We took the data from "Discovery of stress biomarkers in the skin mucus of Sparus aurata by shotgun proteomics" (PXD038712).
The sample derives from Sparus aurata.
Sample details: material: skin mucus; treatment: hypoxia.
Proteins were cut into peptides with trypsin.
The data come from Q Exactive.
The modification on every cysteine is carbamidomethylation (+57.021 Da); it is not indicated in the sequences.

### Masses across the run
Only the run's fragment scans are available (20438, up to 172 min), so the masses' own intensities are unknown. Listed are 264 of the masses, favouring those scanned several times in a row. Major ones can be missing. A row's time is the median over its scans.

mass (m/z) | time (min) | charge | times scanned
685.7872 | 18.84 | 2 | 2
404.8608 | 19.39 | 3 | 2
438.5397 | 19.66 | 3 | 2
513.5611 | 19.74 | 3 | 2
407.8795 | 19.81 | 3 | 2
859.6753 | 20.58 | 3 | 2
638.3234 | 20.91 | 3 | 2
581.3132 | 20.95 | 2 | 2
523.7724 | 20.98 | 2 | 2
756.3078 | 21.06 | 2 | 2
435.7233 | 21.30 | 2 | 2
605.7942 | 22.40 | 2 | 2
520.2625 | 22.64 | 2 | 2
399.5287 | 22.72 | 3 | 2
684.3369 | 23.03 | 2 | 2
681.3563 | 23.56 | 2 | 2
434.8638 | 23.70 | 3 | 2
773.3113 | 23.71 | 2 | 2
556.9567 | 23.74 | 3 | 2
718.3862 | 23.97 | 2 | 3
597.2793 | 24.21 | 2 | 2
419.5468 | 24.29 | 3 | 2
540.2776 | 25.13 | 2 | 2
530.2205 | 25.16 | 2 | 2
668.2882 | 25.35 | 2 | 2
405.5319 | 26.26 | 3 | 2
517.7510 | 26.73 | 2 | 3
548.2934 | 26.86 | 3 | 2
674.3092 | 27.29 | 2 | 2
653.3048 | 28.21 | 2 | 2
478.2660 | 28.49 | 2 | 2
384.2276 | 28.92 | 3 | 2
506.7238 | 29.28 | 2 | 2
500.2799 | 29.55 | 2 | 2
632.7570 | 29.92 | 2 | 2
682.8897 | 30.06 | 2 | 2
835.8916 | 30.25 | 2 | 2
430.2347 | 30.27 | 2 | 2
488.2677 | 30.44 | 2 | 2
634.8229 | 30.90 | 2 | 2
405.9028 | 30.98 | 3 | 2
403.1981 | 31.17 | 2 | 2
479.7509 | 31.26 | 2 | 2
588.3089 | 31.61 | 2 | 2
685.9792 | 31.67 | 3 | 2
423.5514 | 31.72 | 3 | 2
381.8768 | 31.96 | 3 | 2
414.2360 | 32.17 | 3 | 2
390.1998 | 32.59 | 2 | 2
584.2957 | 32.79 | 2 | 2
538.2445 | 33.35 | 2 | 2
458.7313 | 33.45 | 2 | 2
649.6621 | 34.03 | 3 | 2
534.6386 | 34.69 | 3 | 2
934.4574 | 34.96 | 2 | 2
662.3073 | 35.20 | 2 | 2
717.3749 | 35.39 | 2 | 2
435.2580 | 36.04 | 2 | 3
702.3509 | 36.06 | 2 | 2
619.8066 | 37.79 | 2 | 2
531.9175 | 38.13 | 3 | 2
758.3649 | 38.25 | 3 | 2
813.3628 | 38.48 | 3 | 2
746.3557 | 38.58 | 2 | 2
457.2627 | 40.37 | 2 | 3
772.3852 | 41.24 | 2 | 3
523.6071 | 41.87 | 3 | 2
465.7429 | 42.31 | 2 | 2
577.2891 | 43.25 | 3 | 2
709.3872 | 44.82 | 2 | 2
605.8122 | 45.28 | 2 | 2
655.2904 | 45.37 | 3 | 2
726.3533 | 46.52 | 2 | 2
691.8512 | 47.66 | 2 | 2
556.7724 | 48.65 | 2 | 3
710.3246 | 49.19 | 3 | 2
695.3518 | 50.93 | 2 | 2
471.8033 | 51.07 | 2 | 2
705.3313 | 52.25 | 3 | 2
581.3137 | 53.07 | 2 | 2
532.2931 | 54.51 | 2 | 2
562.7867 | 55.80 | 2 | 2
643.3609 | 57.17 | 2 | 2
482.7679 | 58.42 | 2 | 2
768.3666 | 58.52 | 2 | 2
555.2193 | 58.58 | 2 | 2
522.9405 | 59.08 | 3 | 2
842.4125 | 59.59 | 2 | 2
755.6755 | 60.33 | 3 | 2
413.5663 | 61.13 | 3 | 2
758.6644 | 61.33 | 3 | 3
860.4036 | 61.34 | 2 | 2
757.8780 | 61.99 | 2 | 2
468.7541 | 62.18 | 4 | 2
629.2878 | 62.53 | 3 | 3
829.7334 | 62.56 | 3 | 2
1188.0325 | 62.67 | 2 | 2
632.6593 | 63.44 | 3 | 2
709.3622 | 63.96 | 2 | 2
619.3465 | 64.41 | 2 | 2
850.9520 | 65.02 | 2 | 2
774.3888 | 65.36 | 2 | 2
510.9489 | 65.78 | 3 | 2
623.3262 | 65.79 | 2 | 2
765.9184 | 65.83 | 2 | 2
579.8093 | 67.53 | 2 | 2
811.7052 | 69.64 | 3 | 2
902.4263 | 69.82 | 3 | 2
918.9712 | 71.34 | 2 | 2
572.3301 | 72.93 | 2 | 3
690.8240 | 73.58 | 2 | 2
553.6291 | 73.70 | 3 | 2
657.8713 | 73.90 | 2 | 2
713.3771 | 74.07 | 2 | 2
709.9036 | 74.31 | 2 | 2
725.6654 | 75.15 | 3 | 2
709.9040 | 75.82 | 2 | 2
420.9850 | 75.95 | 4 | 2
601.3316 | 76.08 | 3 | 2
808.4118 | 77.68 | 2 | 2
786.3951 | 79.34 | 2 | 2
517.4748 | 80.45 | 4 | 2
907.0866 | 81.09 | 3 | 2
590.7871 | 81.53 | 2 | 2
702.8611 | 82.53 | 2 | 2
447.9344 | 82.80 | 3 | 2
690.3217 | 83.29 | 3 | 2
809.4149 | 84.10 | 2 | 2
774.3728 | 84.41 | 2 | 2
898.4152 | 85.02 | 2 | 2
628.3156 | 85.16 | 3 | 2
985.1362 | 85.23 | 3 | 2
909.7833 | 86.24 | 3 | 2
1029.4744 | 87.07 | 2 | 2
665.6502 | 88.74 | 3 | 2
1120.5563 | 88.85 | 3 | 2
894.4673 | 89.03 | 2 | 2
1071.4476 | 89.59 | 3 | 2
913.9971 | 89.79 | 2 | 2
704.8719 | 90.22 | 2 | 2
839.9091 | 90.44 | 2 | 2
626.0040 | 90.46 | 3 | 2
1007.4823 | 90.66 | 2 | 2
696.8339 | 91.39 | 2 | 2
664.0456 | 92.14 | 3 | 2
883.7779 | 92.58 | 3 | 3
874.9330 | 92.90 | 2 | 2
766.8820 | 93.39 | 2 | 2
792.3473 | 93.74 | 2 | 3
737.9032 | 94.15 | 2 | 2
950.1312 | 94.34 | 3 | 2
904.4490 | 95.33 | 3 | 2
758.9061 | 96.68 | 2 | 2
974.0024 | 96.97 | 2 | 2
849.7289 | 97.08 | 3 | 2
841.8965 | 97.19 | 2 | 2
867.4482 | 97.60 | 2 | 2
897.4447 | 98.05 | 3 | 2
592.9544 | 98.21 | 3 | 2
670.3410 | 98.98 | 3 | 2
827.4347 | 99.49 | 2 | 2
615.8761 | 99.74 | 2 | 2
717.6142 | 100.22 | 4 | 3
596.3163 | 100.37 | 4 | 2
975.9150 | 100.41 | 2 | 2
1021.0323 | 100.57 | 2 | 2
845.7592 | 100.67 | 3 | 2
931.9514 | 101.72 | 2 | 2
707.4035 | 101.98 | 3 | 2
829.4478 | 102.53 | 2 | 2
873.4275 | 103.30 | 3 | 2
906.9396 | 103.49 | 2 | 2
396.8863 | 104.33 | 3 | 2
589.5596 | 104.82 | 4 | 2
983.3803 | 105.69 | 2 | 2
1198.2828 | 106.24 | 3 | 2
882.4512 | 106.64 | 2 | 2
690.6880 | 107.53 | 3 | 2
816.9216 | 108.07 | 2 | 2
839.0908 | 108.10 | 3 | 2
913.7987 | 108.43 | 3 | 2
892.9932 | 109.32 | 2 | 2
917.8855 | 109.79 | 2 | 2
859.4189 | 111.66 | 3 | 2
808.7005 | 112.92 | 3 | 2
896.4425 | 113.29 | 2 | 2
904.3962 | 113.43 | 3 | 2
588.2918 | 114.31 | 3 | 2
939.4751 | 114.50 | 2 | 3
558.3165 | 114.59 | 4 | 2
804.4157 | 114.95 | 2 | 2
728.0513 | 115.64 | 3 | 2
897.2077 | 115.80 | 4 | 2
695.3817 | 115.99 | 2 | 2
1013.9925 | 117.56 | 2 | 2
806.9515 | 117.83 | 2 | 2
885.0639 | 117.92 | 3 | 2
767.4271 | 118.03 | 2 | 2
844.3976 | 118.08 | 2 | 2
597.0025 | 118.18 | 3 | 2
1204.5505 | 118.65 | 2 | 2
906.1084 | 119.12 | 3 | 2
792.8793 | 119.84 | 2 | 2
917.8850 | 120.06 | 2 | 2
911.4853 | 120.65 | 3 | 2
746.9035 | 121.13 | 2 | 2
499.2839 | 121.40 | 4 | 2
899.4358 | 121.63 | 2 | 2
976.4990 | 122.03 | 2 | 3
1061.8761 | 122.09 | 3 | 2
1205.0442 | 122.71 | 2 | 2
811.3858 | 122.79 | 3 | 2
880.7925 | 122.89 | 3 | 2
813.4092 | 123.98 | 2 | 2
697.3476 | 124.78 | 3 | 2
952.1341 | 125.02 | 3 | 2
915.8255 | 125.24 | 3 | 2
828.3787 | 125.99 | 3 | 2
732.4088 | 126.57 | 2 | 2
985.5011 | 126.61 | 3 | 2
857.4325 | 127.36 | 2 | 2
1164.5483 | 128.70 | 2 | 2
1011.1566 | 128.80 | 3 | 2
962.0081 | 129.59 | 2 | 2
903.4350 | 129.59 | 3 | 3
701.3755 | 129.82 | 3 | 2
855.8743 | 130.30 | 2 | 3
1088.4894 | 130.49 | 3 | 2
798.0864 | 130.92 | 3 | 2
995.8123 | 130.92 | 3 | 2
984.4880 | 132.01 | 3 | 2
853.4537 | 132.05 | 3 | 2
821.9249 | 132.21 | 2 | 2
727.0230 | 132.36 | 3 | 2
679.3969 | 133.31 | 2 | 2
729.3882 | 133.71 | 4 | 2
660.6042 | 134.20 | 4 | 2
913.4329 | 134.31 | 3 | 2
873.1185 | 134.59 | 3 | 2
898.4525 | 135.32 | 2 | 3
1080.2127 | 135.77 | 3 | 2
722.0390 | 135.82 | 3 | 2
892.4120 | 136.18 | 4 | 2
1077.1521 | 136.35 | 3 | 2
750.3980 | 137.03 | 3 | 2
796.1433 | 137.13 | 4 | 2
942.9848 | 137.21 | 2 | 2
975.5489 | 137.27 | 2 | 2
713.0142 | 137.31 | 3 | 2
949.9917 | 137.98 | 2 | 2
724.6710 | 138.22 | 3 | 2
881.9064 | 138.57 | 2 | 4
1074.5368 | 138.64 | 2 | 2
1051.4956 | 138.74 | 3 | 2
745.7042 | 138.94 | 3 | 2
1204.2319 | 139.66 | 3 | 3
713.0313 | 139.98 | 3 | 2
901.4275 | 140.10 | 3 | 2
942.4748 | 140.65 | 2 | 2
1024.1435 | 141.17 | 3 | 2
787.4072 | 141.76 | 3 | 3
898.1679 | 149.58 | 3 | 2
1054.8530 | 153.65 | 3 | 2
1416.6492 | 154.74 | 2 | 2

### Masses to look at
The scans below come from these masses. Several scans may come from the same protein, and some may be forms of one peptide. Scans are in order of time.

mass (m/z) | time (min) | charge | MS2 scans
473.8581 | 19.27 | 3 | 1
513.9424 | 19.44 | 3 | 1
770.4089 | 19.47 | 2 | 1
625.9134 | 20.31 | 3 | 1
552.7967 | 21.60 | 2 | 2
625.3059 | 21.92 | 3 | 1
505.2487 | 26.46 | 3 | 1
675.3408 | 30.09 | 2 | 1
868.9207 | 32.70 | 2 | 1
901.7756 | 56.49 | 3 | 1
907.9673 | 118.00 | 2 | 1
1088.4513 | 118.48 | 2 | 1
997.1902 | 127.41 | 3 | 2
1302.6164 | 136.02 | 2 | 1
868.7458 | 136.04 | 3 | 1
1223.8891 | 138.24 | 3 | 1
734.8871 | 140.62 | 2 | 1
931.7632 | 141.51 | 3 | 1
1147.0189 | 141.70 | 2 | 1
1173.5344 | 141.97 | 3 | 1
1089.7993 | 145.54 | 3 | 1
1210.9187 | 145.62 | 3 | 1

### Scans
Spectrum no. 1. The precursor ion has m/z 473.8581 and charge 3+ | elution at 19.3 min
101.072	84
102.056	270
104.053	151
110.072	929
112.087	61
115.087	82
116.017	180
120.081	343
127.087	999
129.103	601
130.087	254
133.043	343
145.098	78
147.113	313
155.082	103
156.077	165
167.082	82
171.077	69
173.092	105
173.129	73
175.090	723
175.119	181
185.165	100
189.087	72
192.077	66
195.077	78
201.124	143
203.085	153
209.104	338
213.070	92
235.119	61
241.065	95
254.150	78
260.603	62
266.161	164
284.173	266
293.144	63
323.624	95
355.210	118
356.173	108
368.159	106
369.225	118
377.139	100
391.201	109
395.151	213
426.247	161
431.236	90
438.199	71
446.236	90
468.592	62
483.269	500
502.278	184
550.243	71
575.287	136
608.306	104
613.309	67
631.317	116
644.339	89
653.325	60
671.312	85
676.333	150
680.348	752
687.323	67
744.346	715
Annotation:
147.113 y1
284.173 y2
355.210 y3
502.278 y4
631.317 y5
395.151 b3
129.103 y1-H2O
130.087 y1-NH3
266.161 y2-H2O
613.309 y5-H2O
377.139 b3-H2O
133.043 a1
356.173 int FAH
102.056 imm(E)
104.053 imm(M)
110.072 imm(H)
120.081 imm(F)
Sequence: CPHM(+15.99)SCEFAHK
Assignment confidence: confident

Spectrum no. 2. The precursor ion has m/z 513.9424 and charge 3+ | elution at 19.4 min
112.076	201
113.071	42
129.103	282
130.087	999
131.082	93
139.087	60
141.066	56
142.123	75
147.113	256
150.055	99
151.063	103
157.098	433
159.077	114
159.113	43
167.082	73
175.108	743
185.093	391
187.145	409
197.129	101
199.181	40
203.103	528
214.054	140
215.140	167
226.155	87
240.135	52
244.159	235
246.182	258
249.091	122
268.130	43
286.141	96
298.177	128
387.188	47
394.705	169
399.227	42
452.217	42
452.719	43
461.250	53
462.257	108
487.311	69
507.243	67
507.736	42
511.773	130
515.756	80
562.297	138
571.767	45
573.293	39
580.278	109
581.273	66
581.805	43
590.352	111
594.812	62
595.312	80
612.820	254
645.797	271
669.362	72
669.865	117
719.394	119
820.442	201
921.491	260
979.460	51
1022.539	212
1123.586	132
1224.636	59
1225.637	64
Annotation:
147.113 y1
246.182 y2
462.257 y4
590.352 y5
719.394 y6
820.442 y7
921.491 y8
461.250 y8++
1022.539 y9
511.773 y9++
1123.586 y10
562.297 y10++
1224.636 y11
612.820 y11++
669.362 y12++
203.103 b2
129.103 y1-H2O
130.087 y1-NH3
185.093 b2-H2O
298.177 b3-H2O
399.227 b4-H2O
175.108 a2
187.145 int TI-CO
197.129 int TI-H2O
215.140 int TI
669.865 y12++ isotope
1225.637 y11 isotope
Sequence: TTITTTTTEKSEVK
Assignment confidence: confident

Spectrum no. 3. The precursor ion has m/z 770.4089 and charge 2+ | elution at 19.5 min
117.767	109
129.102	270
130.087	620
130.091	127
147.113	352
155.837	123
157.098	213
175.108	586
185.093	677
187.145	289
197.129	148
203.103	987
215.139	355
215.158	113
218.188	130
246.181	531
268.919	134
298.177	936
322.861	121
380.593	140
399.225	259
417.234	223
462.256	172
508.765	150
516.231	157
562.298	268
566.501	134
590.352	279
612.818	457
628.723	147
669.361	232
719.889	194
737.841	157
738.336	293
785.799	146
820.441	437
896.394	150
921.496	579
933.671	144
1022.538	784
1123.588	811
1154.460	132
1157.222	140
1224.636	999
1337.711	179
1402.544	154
Same neutral mass as scan 2, at another charge and at about the same time. The peaks in common include scan 2's y7, y8, y9, y10, y10++, y11, y11++ and y12++.
Annotation:
147.113 y1
246.181 y2
462.256 y4
590.352 y5
820.441 y7
921.496 y8
1022.538 y9
1123.588 y10
562.298 y10++
1224.636 y11
612.818 y11++
1337.711 y12
669.361 y12++
719.889 y13++
203.103 b2
417.234 b4
129.102 y1-H2O
130.087 y1-NH3
185.093 b2-H2O
298.177 b3-H2O
399.225 b4-H2O
175.108 a2
187.145 int TI-CO
197.129 int TI-H2O
215.139 int TI
Sequence: TTITTTTTEKSEVK
Assignment confidence: confident

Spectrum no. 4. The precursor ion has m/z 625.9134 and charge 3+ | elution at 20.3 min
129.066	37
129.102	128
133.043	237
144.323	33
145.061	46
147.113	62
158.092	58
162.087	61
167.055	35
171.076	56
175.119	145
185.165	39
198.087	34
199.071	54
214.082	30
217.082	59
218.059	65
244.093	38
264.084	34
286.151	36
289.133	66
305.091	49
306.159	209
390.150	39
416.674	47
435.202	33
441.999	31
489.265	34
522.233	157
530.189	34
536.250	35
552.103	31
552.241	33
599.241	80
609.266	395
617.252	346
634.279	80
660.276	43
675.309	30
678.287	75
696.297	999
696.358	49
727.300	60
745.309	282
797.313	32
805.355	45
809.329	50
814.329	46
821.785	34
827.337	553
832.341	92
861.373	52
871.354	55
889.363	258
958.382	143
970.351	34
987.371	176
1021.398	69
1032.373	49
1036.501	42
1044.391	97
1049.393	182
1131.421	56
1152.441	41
Annotation:
175.119 y1
306.159 y2
435.202 y3
522.233 y4
609.266 y5
696.297 y6
827.337 y7
987.371 y8
1044.391 y9
1131.421 y10
286.151 b2
617.252 b5
745.309 b6
832.341 b7
416.674 b7++
889.363 b8
1049.393 b9
158.092 y1-NH3
289.133 y2-NH3
678.287 y6-H2O
809.329 y7-H2O
599.241 b5-H2O
727.300 b6-H2O
814.329 b7-H2O
871.354 b8-H2O
1032.373 b9-NH3
861.373 a8
1021.398 a9
145.061 int SG
199.071 int DT-H2O
217.082 int DT
218.059 int GC
244.093 int DQ
305.091 int SGC
133.043 imm(C(cam))
Sequence: ERDTDQSGCMSSSEMR
Assignment confidence: confident

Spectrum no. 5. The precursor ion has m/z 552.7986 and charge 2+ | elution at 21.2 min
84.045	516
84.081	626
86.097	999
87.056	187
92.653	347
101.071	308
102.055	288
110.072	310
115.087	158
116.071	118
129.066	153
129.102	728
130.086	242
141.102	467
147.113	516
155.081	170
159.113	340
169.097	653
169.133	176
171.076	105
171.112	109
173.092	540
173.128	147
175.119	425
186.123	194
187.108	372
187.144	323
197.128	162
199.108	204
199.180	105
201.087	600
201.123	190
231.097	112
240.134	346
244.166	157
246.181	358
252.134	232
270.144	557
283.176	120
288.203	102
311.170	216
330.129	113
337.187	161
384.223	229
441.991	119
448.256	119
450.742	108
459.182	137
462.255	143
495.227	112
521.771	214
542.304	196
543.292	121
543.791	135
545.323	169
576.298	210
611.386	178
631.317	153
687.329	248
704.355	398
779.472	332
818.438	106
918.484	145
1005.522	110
Annotation:
147.113 y1
246.181 y2
462.255 y4
576.298 y5
704.355 y6
918.484 y8
1005.522 y9
187.108 b2
129.102 y1-H2O
130.086 y1-NH3
687.329 y6-NH3
450.742 y8-H2O++
169.097 b2-H2O
270.144 b3-H2O
159.113 a2
543.791 p-H2O++
459.182 int QNTD
84.045 imm(Q-NH3)
84.081 imm(K-NH3)
86.097 imm(L/I)
87.056 imm(N)
101.071 imm(Q)
Sequence: VSTIQNTDVK
Assignment confidence: confident

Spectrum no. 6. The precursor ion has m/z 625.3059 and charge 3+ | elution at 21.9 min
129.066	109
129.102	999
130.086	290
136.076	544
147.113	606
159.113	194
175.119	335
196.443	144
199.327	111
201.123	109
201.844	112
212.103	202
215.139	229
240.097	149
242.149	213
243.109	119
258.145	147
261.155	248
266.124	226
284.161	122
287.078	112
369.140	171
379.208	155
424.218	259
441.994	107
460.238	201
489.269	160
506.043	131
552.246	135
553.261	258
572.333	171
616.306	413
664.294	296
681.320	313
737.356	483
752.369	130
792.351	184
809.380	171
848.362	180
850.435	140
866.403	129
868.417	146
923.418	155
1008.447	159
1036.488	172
Annotation:
147.113 y1
261.155 y2
424.218 y3
553.261 y4
681.320 y5
809.380 y6
923.418 y7
242.149 b2
379.208 b3
737.356 b6
850.435 b7
129.102 y1-H2O
130.086 y1-NH3
664.294 y5-NH3
792.351 y6-NH3
215.139 int LT
243.109 int NQ
266.124 int QH
136.076 imm(Y)
Sequence: LQHQTELTNQQEYNK
Assignment confidence: confident

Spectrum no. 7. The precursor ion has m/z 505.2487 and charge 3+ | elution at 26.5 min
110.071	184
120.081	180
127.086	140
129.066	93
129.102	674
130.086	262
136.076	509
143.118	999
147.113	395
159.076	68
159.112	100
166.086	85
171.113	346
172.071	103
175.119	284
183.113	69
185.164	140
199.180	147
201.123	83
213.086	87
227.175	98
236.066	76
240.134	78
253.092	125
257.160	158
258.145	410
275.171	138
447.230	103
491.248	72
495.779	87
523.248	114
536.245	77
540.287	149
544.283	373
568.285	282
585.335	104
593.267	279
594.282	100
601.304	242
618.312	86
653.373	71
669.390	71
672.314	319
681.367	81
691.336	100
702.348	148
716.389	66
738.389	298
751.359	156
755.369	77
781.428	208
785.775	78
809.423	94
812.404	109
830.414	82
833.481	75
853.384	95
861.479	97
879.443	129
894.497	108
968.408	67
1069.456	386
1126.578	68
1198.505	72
Annotation:
147.113 y1
275.171 y2
491.248 y4
751.359 y6
672.314 y11++
171.113 b2
129.102 y1-H2O
130.086 y1-NH3
257.160 y2-H2O
258.145 y2-NH3
143.118 a2
136.076 imm(Y)
Sequence: AVTGYRDPYTDQK
Assignment confidence: probable

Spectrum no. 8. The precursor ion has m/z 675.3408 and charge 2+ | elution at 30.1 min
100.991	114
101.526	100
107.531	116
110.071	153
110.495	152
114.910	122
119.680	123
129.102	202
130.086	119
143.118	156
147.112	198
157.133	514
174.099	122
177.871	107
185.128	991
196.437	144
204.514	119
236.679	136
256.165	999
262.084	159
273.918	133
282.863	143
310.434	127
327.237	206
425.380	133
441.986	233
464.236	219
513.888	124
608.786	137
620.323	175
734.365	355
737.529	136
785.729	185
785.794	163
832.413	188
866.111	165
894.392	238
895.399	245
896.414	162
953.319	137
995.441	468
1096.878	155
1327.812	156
Annotation:
147.112 y1
464.236 y4
620.323 y6
734.365 y7
894.392 y8
995.441 y9
185.128 b2
256.165 b3
129.102 y1-H2O
130.086 y1-NH3
157.133 a2
262.084 int TC
895.399 y8 isotope
Sequence: LAAVTCNGVDTTK
Assignment confidence: confident

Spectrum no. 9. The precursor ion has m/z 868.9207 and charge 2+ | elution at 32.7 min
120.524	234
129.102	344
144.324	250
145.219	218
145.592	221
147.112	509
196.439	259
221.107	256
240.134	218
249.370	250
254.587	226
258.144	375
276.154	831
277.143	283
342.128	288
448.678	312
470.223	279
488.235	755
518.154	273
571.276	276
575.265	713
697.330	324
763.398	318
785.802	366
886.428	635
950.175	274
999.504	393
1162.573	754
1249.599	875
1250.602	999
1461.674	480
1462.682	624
Annotation:
147.112 y1
276.154 y2
488.235 y4
575.265 y5
571.276 b5
886.428 b8
999.504 b9
1162.573 b10
1249.599 b11
1461.674 b13
129.102 y1-H2O
258.144 y2-H2O
470.223 y4-H2O
342.128 int PDE
1250.602 b11 isotope
1462.682 b13 isotope
Sequence: TSRPESEVIYSPDEK
Assignment confidence: confident

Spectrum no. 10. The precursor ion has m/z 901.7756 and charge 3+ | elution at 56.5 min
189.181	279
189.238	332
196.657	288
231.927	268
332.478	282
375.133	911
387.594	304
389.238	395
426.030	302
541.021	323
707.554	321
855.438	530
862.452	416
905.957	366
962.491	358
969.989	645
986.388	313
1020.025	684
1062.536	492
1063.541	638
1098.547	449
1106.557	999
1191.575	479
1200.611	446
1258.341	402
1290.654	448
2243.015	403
Annotation: none
Sequence: no peptide assigned

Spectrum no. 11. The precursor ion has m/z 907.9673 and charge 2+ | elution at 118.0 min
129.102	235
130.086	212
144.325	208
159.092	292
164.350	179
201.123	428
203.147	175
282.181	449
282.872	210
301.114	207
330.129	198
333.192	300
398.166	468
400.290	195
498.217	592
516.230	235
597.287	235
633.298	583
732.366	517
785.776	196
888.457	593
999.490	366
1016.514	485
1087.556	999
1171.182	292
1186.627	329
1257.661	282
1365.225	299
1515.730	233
Annotation:
333.192 y2
633.298 y5
732.366 y6
888.457 y8
1016.514 y9
1087.556 y10
1186.627 y11
1257.661 y12
1515.730 y14
201.123 b2
129.102 y1-H2O
130.086 y1-NH3
999.490 y9-NH3
282.181 b3-H2O
301.114 int GNE
330.129 int EEA
159.092 imm(W)
Sequence: LSVEEAVAQGVVGNEWK
Assignment confidence: confident

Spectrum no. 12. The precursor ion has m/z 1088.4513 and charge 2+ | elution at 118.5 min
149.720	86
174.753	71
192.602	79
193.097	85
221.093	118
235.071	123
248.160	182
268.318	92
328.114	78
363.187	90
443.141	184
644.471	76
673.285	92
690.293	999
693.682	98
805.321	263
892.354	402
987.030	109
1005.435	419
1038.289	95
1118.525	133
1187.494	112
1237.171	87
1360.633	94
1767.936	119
Annotation:
248.160 y2
363.187 y3
690.293 y6
805.321 y7
892.354 y8
1005.435 y9
1118.525 y10
1360.633 y12
221.093 b2
193.097 a2
328.114 int DPD
443.141 int DPDD
Sequence: GYFDEGM(+15.99)NQILSDPDDDTK
Assignment confidence: confident

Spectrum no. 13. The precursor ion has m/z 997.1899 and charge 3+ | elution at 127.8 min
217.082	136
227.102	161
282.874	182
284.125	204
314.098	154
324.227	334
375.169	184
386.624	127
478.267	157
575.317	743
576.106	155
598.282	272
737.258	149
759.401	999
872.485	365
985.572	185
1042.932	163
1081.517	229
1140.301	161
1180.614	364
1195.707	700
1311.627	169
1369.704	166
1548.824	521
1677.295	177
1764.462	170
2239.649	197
Annotation:
478.267 y4
575.317 y5
759.401 y7
872.485 y8
985.572 y9
1195.707 y11
375.169 b3
1311.627 b12
227.102 int PE
284.125 int PAD
324.227 int PIL
598.282 int PKDDAA
Sequence: TLCPELPKDDAAPADLSPILLPSPPAYK
Assignment confidence: probable

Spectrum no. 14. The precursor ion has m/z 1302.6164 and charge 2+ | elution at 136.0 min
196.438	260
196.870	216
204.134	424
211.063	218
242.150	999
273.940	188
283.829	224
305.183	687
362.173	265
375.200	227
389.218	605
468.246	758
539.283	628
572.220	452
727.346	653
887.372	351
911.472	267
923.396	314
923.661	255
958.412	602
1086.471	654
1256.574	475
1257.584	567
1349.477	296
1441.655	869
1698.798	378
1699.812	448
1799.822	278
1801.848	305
Annotation:
204.134 y2
305.183 y3
468.246 y4
539.283 y5
727.346 y7
887.372 y8
958.412 y9
1086.471 y11
1256.574 y13
1441.655 y15
1698.798 y18
242.150 b2
389.218 b3
362.173 int FVD
375.200 int QFV
1257.584 y13 isotope
1699.812 y18 isotope
Sequence: LQFVDMATGSLGQGLGAACGMAYTGK
Assignment confidence: confident

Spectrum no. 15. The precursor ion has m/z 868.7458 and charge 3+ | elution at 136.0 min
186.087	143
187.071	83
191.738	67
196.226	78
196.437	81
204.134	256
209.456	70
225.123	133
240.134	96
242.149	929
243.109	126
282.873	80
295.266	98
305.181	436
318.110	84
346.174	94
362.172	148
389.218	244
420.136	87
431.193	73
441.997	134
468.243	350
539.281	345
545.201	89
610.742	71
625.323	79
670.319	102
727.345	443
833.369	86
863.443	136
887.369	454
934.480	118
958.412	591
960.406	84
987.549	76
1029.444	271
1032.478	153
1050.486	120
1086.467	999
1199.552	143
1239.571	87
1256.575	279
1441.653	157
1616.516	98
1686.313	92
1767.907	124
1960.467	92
The same neutral mass as scan 14, in a different charge state and at about the same time. Recurring here: scan 14's y4, y5, y7, y8, y9, y11, y13 and y15.
Annotation:
204.134 y2
305.181 y3
468.243 y4
539.281 y5
670.319 y6
727.345 y7
887.369 y8
958.412 y9
1029.444 y10
1086.467 y11
1199.552 y12
1256.575 y13
1441.653 y15
242.149 b2
389.218 b3
1050.486 b10
225.123 b2-NH3
1032.478 b10-H2O
186.087 int GQ
243.109 int GQG
318.110 int DMA
362.172 int FVD
420.136 int ACGM
Sequence: LQFVDMATGSLGQGLGAACGMAYTGK
Assignment confidence: confident

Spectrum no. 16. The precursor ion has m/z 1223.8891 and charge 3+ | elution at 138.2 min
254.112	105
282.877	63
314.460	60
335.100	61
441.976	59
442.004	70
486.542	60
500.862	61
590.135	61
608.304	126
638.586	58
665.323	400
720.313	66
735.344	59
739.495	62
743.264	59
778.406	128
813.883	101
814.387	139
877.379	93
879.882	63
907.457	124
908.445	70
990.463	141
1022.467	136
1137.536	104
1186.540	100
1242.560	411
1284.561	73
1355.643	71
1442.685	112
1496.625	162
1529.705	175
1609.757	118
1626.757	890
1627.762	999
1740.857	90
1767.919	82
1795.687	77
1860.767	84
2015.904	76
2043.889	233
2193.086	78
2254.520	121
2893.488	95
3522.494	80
Annotation:
608.304 y5
665.323 y6
778.406 y7
907.457 y8
1022.467 y9
1242.560 y11
1355.643 y12
1442.685 y13
1529.705 y14
1626.757 y15
813.883 y15++
335.100 b3
877.379 b8
990.463 b9
1137.536 b10
1496.625 b13
2043.889 b18
2015.904 a18
814.387 y15++ isotope
1627.762 y15 isotope
Sequence: SSCLESGRLFEDDSFEALPSSLGYDELGPNSYK
Assignment confidence: probable

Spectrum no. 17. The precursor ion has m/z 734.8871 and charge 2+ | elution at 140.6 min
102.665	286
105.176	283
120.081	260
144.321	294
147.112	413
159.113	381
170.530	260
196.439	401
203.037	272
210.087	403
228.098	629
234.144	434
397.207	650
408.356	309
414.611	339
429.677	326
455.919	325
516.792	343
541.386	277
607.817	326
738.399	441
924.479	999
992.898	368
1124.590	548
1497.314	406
Annotation:
147.112 y1
234.144 y2
397.207 y3
738.399 y6
924.479 y7
1124.590 y9
228.098 b3-H2O
Sequence: GTSVSLWDLLYSK
Assignment confidence: confident

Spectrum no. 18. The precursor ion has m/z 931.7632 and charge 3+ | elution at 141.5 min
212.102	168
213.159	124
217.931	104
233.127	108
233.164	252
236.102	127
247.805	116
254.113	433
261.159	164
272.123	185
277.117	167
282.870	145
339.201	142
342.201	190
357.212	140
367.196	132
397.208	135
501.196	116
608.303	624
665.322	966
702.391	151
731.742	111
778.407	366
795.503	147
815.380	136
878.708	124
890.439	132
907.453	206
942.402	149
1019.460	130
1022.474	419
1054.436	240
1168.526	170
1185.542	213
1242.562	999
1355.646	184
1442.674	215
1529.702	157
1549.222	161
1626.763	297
Relative to scan 16, the neutral mass is about 876.38 Da lighter. Shared peaks include scan 16's y7, y8, y9, y11, y12, y13, y14 and y15. Moved by the same mass: scan 16's b10 to 261.159 (b2 here).
Annotation:
397.208 y3
608.303 y5
665.322 y6
778.407 y7
907.453 y8
1022.474 y9
1185.542 y10
1242.562 y11
1355.646 y12
1442.674 y13
1529.702 y14
1626.763 y15
261.159 b2
1054.436 b9
233.164 a2
212.102 int PN
254.113 int PSS-H2O
272.123 int PSS
277.117 int FE
Sequence: LFEDDSFEALPSSLGYDELGPNSYK
Assignment confidence: confident

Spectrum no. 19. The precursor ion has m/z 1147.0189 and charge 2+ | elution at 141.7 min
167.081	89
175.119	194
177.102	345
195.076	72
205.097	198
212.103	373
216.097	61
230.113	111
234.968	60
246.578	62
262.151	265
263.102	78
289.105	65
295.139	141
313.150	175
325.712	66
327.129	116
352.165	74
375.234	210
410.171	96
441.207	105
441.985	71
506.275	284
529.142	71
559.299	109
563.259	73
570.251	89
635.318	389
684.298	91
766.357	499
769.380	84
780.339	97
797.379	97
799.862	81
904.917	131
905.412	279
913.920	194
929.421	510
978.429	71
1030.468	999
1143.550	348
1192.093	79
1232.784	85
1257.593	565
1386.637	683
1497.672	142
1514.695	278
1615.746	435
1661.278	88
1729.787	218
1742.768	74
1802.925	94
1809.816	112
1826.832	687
Annotation:
175.119 y1
262.151 y2
375.234 y3
506.275 y4
635.318 y5
766.357 y6
929.421 y7
1030.468 y8
1143.550 y9
1257.593 y10
1386.637 y11
1514.695 y12
1615.746 y13
1729.787 y14
1826.832 y15
913.920 y15++
205.097 b2
352.165 b3
1497.672 y12-NH3
799.862 y13-NH3++
1809.816 y15-NH3
904.917 y15-H2O++
905.412 y15-NH3++
177.102 a2
212.103 int PN
216.097 int NT
230.113 int TQ
263.102 int FD
295.139 int PNT-H2O
313.150 int PNT
327.129 int DPN
410.171 int FFD
441.207 int PNTQ
570.251 int PNTQE
684.298 int PNTQEN
Sequence: GFFDPNTQENLTYMEMLSR
Assignment confidence: confident

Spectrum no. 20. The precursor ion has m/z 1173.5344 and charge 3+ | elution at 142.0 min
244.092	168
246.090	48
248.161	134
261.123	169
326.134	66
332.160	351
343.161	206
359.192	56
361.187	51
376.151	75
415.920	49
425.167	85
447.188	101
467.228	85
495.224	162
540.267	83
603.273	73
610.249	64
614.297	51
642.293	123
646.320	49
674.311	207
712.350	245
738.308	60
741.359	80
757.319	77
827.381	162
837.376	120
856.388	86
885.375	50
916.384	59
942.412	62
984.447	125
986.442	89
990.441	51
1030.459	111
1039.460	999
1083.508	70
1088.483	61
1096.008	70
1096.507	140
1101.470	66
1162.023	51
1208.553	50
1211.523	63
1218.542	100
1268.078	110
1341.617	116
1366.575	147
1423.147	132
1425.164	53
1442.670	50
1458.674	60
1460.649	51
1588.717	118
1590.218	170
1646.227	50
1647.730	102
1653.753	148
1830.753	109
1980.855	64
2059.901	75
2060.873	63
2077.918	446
Annotation:
248.161 y2
540.267 y4
712.350 y6
827.381 y7
990.441 y8
1653.753 y13
942.412 y15++
1980.855 y16
2077.918 y17
1039.460 y17++
1096.008 y18++
1218.542 y20++
1268.078 y21++
1341.617 y22++
1423.147 y23++
1458.674 y24++
1588.717 y26++
1646.227 y27++
343.161 b3
603.273 b5
674.311 b6
837.376 b7
984.447 b8
1083.508 b9
1208.553 b20++
359.192 y3-H2O
2059.901 y17-H2O
2060.873 y17-NH3
1030.459 y17-H2O++
326.134 b3-NH3
646.320 a6
244.092 int QD
246.090 int NM
261.123 int PY
332.160 int PYA
361.187 int FVN
376.151 int DPY
425.167 int PPDD
447.188 int DPYA
495.224 int PYAY
642.293 int PYAYF
741.359 int PYAYFV
1096.507 y18++ isotope
Sequence: VQDPYAYFVNMLPPDDCRYALYDATYETK
Assignment confidence: confident

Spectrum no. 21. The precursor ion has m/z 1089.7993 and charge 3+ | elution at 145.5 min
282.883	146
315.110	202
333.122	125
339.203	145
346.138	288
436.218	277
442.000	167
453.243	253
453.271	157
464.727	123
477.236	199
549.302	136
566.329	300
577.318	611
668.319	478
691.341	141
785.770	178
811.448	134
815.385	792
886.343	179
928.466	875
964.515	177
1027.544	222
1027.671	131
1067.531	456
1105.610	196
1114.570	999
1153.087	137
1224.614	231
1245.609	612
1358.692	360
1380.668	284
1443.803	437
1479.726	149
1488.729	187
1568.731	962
Annotation:
668.319 y5
815.385 y6
928.466 y7
1027.544 y8
1114.570 y9
1245.609 y10
1358.692 y11
333.122 b3
886.343 b9
315.110 b3-H2O
Sequence: ATCASNSGHPTSCCSMAELMSVLFFNTMR
Assignment confidence: probable
Looks chimeric with: DTFLKPDFTSLDVLTFAGSGIPAGINIPNYDDIRQSEGFK [z=4] - b4 477.236, y8 964.515, b12 1380.668, b13 1479.726, y13 1568.731

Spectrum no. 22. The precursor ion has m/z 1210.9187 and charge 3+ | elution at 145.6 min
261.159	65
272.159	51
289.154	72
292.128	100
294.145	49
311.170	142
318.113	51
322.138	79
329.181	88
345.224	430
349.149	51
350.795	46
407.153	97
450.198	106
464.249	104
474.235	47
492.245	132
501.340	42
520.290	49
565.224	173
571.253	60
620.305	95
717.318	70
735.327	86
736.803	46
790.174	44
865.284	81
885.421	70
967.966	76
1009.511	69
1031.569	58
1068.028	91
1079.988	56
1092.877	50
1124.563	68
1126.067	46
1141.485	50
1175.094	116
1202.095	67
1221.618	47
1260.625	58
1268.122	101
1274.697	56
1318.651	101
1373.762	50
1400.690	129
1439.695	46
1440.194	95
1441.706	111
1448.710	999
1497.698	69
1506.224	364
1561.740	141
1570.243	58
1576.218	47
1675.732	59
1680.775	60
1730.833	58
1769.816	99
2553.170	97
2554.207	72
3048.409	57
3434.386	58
Annotation:
345.224 y3
967.966 y16++
1068.028 y18++
1124.563 y19++
1175.094 y20++
1268.122 y22++
1318.651 y23++
1448.710 y25++
1506.224 y26++
1570.243 y27++
1730.833 y30++
272.159 b3
329.181 b4
492.245 b5
620.305 b6
735.327 b7
885.421 y15-H2O++
1202.095 y21-NH3++
1440.194 y25-NH3++
1497.698 y26-NH3++
1561.740 y27-NH3++
311.170 b4-H2O
474.235 b5-H2O
717.318 b7-H2O
464.249 a5
261.159 int LF
292.128 int YQ
322.138 int TGY
349.149 int GYQ
407.153 int YQD
450.198 int TGYQ
Sequence: AVTGYQDPYTDATISLFEAMNEELIQRNDGIR
Assignment confidence: probable

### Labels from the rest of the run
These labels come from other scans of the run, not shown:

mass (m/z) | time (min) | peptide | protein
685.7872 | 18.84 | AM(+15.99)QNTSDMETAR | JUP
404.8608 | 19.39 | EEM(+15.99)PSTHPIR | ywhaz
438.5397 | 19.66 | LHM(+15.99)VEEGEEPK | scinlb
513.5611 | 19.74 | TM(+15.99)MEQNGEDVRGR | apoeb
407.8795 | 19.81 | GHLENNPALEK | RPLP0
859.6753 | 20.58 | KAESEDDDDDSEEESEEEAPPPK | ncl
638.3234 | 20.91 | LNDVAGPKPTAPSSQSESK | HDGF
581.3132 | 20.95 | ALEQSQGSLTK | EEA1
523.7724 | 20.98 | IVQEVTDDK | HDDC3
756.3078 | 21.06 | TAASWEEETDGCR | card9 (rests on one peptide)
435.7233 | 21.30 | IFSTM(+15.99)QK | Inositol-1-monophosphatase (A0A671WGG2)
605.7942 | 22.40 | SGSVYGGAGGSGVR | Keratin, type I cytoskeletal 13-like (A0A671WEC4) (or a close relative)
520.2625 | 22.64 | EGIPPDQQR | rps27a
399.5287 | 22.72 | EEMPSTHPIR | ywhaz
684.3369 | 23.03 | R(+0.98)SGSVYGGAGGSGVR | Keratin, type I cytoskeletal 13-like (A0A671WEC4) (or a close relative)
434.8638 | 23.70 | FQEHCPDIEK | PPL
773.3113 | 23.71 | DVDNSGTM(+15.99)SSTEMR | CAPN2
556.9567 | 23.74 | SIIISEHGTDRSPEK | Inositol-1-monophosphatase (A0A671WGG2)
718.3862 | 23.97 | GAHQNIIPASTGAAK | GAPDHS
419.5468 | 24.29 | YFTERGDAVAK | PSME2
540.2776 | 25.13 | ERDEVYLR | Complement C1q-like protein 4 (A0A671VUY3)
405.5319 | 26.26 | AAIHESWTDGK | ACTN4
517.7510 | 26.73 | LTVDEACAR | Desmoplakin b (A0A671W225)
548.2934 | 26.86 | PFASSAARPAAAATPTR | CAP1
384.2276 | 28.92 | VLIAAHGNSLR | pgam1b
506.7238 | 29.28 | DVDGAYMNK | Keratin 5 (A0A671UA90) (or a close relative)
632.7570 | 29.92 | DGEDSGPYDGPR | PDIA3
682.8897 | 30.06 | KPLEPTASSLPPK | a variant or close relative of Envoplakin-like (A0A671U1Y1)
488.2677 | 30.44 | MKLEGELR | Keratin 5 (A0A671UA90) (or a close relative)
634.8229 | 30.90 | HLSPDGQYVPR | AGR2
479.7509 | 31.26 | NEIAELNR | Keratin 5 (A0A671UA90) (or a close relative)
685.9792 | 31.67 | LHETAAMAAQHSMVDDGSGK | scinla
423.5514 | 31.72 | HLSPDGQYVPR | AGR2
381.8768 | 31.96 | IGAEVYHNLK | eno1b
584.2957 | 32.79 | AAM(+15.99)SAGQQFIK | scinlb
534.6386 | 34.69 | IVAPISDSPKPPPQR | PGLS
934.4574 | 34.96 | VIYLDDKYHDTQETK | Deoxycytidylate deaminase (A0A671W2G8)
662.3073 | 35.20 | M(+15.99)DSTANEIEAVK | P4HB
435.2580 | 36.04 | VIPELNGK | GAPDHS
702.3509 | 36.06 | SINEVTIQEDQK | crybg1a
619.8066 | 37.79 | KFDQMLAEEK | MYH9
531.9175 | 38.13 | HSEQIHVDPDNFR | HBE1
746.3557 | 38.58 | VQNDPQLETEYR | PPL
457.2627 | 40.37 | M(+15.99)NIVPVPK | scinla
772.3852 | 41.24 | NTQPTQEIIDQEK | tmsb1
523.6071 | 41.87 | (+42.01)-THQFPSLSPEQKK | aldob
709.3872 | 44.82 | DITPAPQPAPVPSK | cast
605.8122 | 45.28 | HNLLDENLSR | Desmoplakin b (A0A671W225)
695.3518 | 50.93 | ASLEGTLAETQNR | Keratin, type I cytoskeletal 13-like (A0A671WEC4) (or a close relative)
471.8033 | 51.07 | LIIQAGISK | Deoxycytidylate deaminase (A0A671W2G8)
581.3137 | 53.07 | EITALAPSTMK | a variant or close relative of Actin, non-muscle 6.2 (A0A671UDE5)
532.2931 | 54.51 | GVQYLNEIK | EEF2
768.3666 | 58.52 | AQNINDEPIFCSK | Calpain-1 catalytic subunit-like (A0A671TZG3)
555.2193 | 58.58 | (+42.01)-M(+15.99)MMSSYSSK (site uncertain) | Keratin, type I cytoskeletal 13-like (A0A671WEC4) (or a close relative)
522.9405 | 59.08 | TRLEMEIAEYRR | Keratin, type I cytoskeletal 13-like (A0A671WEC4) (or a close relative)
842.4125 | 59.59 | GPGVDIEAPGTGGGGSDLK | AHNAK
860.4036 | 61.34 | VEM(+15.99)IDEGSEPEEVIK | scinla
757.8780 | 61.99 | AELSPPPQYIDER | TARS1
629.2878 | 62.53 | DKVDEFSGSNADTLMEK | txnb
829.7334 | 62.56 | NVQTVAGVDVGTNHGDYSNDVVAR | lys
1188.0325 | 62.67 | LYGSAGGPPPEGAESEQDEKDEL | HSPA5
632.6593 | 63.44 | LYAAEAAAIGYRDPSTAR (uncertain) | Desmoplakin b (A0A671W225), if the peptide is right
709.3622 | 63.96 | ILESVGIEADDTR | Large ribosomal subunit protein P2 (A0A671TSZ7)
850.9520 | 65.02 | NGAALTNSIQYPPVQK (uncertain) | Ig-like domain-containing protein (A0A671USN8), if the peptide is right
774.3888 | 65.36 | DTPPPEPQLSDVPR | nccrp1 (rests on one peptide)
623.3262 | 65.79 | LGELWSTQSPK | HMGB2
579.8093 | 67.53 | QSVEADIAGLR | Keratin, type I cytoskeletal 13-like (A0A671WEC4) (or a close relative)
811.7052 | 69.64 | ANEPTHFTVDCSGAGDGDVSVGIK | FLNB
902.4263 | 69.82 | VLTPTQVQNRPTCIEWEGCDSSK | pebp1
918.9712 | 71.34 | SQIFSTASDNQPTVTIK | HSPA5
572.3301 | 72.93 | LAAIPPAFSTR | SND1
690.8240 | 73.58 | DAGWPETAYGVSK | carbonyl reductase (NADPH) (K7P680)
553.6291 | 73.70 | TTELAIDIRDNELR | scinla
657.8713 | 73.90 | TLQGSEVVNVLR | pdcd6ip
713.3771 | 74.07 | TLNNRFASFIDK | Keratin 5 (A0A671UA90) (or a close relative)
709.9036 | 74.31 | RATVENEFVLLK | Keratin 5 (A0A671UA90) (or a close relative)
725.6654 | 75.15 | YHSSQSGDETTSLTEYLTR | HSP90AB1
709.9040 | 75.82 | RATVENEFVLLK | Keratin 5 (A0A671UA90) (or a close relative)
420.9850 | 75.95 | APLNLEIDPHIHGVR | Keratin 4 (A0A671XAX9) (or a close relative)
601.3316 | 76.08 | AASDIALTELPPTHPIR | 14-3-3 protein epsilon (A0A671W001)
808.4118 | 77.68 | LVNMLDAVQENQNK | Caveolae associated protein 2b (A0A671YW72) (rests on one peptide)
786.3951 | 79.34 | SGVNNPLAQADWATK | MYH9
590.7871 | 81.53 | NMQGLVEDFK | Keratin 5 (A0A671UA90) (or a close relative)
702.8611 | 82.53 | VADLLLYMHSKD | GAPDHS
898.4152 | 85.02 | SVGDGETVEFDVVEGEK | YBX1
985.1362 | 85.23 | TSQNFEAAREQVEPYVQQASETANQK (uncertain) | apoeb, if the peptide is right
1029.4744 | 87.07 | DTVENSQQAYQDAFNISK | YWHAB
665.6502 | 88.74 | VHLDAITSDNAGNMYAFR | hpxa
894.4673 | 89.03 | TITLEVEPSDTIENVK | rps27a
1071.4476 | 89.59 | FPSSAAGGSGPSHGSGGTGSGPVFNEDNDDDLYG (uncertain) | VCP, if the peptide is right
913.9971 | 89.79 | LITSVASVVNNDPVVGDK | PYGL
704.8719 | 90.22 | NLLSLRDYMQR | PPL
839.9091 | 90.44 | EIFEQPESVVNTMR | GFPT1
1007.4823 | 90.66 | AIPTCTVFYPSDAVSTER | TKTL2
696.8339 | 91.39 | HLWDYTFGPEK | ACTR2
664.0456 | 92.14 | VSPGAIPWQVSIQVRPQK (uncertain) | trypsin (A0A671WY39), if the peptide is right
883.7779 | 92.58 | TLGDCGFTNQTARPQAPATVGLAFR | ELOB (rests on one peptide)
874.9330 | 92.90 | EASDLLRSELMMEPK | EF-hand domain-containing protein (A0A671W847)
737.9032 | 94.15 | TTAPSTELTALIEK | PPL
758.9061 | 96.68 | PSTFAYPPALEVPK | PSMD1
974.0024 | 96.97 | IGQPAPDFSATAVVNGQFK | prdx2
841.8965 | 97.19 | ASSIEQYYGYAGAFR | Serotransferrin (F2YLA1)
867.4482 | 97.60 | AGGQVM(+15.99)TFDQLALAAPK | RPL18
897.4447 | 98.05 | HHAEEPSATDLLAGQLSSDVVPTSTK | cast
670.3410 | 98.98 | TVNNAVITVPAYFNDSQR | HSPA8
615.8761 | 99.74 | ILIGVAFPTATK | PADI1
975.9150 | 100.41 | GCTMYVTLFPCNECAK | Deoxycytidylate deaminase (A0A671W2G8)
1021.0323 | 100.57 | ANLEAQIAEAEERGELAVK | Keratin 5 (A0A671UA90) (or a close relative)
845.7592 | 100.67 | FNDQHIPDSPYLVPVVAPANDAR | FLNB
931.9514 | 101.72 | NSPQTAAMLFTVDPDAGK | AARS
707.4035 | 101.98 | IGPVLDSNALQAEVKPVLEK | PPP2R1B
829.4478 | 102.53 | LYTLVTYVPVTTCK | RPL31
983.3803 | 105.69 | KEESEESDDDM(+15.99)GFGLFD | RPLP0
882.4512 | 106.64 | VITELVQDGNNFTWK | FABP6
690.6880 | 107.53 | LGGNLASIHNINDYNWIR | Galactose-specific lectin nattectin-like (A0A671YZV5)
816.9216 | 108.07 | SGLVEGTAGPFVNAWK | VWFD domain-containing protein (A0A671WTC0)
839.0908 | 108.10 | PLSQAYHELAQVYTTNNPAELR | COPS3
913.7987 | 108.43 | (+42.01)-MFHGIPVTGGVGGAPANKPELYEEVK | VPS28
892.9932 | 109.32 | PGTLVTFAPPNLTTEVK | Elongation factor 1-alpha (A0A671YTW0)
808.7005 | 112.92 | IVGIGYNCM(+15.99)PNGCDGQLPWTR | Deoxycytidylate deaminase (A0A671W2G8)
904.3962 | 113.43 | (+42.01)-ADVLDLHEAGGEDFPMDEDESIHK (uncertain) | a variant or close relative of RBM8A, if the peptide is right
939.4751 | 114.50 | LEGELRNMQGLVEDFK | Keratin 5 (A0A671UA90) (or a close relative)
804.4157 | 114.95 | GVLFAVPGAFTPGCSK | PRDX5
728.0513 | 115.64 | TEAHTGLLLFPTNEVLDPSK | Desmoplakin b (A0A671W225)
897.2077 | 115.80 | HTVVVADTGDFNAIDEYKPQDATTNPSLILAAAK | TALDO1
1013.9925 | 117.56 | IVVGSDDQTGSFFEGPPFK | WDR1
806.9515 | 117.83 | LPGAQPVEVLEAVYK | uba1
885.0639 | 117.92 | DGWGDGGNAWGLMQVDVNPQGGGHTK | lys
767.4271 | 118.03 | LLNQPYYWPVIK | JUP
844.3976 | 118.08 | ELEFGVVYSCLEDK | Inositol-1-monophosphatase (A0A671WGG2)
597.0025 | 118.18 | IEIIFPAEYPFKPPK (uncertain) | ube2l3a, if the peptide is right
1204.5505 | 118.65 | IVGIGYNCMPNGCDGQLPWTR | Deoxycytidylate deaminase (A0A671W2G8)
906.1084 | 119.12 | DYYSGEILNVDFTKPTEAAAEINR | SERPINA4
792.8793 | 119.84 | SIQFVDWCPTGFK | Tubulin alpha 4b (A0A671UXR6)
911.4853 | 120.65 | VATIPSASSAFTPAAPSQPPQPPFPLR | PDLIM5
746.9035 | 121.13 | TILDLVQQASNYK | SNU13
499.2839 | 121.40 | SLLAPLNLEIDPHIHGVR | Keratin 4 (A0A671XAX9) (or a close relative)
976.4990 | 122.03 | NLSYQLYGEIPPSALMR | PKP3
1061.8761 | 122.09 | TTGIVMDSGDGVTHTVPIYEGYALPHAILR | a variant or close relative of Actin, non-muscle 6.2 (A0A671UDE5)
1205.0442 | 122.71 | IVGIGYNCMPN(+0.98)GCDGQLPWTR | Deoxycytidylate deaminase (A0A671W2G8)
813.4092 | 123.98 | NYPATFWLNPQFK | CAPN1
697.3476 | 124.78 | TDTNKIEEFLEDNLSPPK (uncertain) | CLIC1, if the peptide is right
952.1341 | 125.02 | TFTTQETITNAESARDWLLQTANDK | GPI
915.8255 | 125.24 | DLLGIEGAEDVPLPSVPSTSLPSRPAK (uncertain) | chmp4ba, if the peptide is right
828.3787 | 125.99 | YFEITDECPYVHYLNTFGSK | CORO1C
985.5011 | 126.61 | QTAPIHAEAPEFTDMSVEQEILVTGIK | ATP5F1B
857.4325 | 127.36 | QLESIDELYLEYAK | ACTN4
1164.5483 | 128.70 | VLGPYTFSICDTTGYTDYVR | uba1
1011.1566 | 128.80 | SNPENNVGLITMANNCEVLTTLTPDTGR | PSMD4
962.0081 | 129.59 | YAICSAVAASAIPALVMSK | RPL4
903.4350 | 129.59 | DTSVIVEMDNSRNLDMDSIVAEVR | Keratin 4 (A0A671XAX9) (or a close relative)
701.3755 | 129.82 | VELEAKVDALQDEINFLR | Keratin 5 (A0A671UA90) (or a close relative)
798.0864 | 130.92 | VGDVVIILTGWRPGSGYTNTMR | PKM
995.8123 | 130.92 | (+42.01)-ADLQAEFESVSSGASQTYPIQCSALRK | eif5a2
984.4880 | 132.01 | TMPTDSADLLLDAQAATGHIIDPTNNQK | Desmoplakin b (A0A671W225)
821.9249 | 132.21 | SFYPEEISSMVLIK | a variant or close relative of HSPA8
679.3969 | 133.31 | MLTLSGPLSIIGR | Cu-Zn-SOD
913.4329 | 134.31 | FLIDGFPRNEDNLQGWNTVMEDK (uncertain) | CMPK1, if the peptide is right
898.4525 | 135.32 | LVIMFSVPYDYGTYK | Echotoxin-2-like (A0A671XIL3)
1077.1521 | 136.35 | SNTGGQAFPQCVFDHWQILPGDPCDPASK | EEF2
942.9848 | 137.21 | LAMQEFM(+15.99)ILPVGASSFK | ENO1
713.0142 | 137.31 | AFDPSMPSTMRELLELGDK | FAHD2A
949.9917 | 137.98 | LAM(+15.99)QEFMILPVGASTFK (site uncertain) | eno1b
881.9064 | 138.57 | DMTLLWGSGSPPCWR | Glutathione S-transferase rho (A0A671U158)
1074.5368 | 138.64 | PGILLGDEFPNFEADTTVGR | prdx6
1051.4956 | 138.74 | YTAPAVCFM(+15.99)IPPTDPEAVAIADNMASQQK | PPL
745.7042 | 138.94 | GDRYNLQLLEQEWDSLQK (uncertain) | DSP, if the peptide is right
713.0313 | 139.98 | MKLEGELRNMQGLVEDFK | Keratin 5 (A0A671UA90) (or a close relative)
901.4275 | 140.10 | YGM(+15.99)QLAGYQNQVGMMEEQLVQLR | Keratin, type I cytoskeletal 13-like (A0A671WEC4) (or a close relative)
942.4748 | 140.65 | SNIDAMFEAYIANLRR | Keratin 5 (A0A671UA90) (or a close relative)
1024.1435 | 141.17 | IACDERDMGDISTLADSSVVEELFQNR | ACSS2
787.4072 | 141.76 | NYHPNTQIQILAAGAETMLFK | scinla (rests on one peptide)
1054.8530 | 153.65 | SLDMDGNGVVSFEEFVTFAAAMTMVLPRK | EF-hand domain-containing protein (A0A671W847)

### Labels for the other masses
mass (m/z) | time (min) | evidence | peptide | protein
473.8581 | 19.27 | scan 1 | CPHM(+15.99)SCEFAHK | Fetuin B (A0A671VS13)
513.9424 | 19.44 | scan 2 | TTITTTTTEKSEVK | EPPK1
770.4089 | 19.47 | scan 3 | TTITTTTTEKSEVK | EPPK1
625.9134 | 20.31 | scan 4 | ERDTDQSGCMSSSEMR | Calpain-2 catalytic subunit (A0A671YMV5)
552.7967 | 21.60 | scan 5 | VSTIQNTDVK | Cytosolic 5'-nucleotidase 1B-like (A0A671YJJ7)
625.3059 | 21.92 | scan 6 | LQHQTELTNQQEYNK | TAOK1
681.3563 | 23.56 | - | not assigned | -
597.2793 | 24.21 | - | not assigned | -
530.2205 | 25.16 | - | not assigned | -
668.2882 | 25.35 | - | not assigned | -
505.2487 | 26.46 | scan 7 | AVTGYRDPYTDQK | EPPK1
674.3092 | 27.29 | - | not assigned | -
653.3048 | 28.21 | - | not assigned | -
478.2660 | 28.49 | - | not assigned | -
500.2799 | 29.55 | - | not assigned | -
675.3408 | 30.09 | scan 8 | LAAVTCNGVDTTK | Septin (A0A671WH03)
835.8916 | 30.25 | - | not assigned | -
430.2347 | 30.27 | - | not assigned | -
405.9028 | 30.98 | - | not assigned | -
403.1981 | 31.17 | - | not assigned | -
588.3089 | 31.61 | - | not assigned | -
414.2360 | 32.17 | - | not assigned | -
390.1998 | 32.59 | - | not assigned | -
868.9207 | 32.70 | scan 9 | TSRPESEVIYSPDEK | TKTL2
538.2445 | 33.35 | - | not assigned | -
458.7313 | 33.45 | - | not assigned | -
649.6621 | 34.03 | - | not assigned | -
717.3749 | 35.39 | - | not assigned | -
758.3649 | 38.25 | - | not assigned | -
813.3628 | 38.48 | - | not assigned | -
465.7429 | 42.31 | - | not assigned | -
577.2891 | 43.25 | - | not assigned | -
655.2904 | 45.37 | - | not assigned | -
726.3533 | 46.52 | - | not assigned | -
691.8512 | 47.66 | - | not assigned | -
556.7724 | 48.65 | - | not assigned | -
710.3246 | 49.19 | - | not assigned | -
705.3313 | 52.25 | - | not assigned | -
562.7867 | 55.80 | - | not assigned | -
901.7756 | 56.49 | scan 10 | not assigned | -
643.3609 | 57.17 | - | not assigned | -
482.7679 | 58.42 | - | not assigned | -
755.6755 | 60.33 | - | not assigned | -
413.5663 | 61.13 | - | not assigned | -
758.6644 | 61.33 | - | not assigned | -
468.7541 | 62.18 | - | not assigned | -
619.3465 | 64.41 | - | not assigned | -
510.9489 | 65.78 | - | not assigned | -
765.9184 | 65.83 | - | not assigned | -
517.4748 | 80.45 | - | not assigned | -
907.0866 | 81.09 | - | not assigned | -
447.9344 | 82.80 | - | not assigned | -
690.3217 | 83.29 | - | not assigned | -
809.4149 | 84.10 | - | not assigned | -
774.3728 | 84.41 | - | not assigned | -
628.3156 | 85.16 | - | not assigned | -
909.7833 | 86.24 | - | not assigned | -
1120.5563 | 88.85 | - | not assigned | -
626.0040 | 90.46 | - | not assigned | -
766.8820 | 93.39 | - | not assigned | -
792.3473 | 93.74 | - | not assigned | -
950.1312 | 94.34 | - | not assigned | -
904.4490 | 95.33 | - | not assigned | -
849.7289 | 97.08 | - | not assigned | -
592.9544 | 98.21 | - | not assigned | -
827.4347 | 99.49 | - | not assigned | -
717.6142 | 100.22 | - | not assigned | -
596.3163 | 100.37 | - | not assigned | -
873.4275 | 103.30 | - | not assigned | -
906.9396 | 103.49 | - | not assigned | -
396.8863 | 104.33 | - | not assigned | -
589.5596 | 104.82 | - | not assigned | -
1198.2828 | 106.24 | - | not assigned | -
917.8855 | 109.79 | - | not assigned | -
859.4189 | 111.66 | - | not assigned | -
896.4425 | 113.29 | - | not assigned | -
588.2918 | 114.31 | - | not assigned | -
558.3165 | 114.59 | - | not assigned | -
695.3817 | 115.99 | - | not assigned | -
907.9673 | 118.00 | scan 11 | LSVEEAVAQGVVGNEWK | EPPK1
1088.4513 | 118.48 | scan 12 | GYFDEGM(+15.99)NQILSDPDDDTK | EPPK1
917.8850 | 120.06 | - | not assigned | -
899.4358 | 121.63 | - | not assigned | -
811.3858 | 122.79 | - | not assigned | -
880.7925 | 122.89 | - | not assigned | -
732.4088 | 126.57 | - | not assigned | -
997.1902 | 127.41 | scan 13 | TLCPELPKDDAAPADLSPILLPSPPAYK | TKTL2
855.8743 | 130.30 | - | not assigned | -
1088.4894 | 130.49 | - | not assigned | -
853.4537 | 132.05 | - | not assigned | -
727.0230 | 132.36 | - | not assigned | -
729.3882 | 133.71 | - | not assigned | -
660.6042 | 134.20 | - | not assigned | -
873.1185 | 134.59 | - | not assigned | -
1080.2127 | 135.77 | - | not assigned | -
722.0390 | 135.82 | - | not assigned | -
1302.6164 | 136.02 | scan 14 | LQFVDMATGSLGQGLGAACGMAYTGK | TKTL2
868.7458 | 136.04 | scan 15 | LQFVDMATGSLGQGLGAACGMAYTGK | TKTL2
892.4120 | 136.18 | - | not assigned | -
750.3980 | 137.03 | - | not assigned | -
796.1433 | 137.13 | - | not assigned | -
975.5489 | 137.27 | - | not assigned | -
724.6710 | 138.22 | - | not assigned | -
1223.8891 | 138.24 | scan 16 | SSCLESGRLFEDDSFEALPSSLGYDELGPNSYK | Calpain-2 catalytic subunit (A0A671YMV5)
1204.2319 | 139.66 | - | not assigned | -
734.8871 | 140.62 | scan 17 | GTSVSLWDLLYSK | EPPK1
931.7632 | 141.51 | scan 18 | LFEDDSFEALPSSLGYDELGPNSYK | Calpain-2 catalytic subunit (A0A671YMV5)
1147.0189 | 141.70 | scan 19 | GFFDPNTQENLTYMEMLSR | EPPK1
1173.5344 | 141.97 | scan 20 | VQDPYAYFVNMLPPDDCRYALYDATYETK | CFL1
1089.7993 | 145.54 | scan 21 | ATCASNSGHPTSCCSMAELMSVLFFNTMR | TKTL2
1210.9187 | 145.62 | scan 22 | AVTGYQDPYTDATISLFEAMNEELIQRNDGIR | EPPK1
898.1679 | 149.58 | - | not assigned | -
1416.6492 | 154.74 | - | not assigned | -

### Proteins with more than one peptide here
- Scans 2, 3, 7, 11, 12, 17, 19 and 22: 7 peptides of Epiplakin 1 (EPPK1, A0A671YTV5). These scans cover residues 655-667, 734-752, 986-1017, 1285-1301, 1453-1465, 1691-1709 and 2848-2861 of its 3531 residues.
- Scans 4, 16 and 18: 3 peptides of Calpain-2 catalytic subunit (LOC115597147, A0A671YMV5). These scans cover residues 37-69 and 613-628 of its 700 residues.
- Scans 9, 13, 14, 15 and 21: 4 peptides of Transketolase (TKTL2, A0A671UQV0). These scans cover residues 29-57, 115-140, 287-314 and 476-490 of its 626 residues.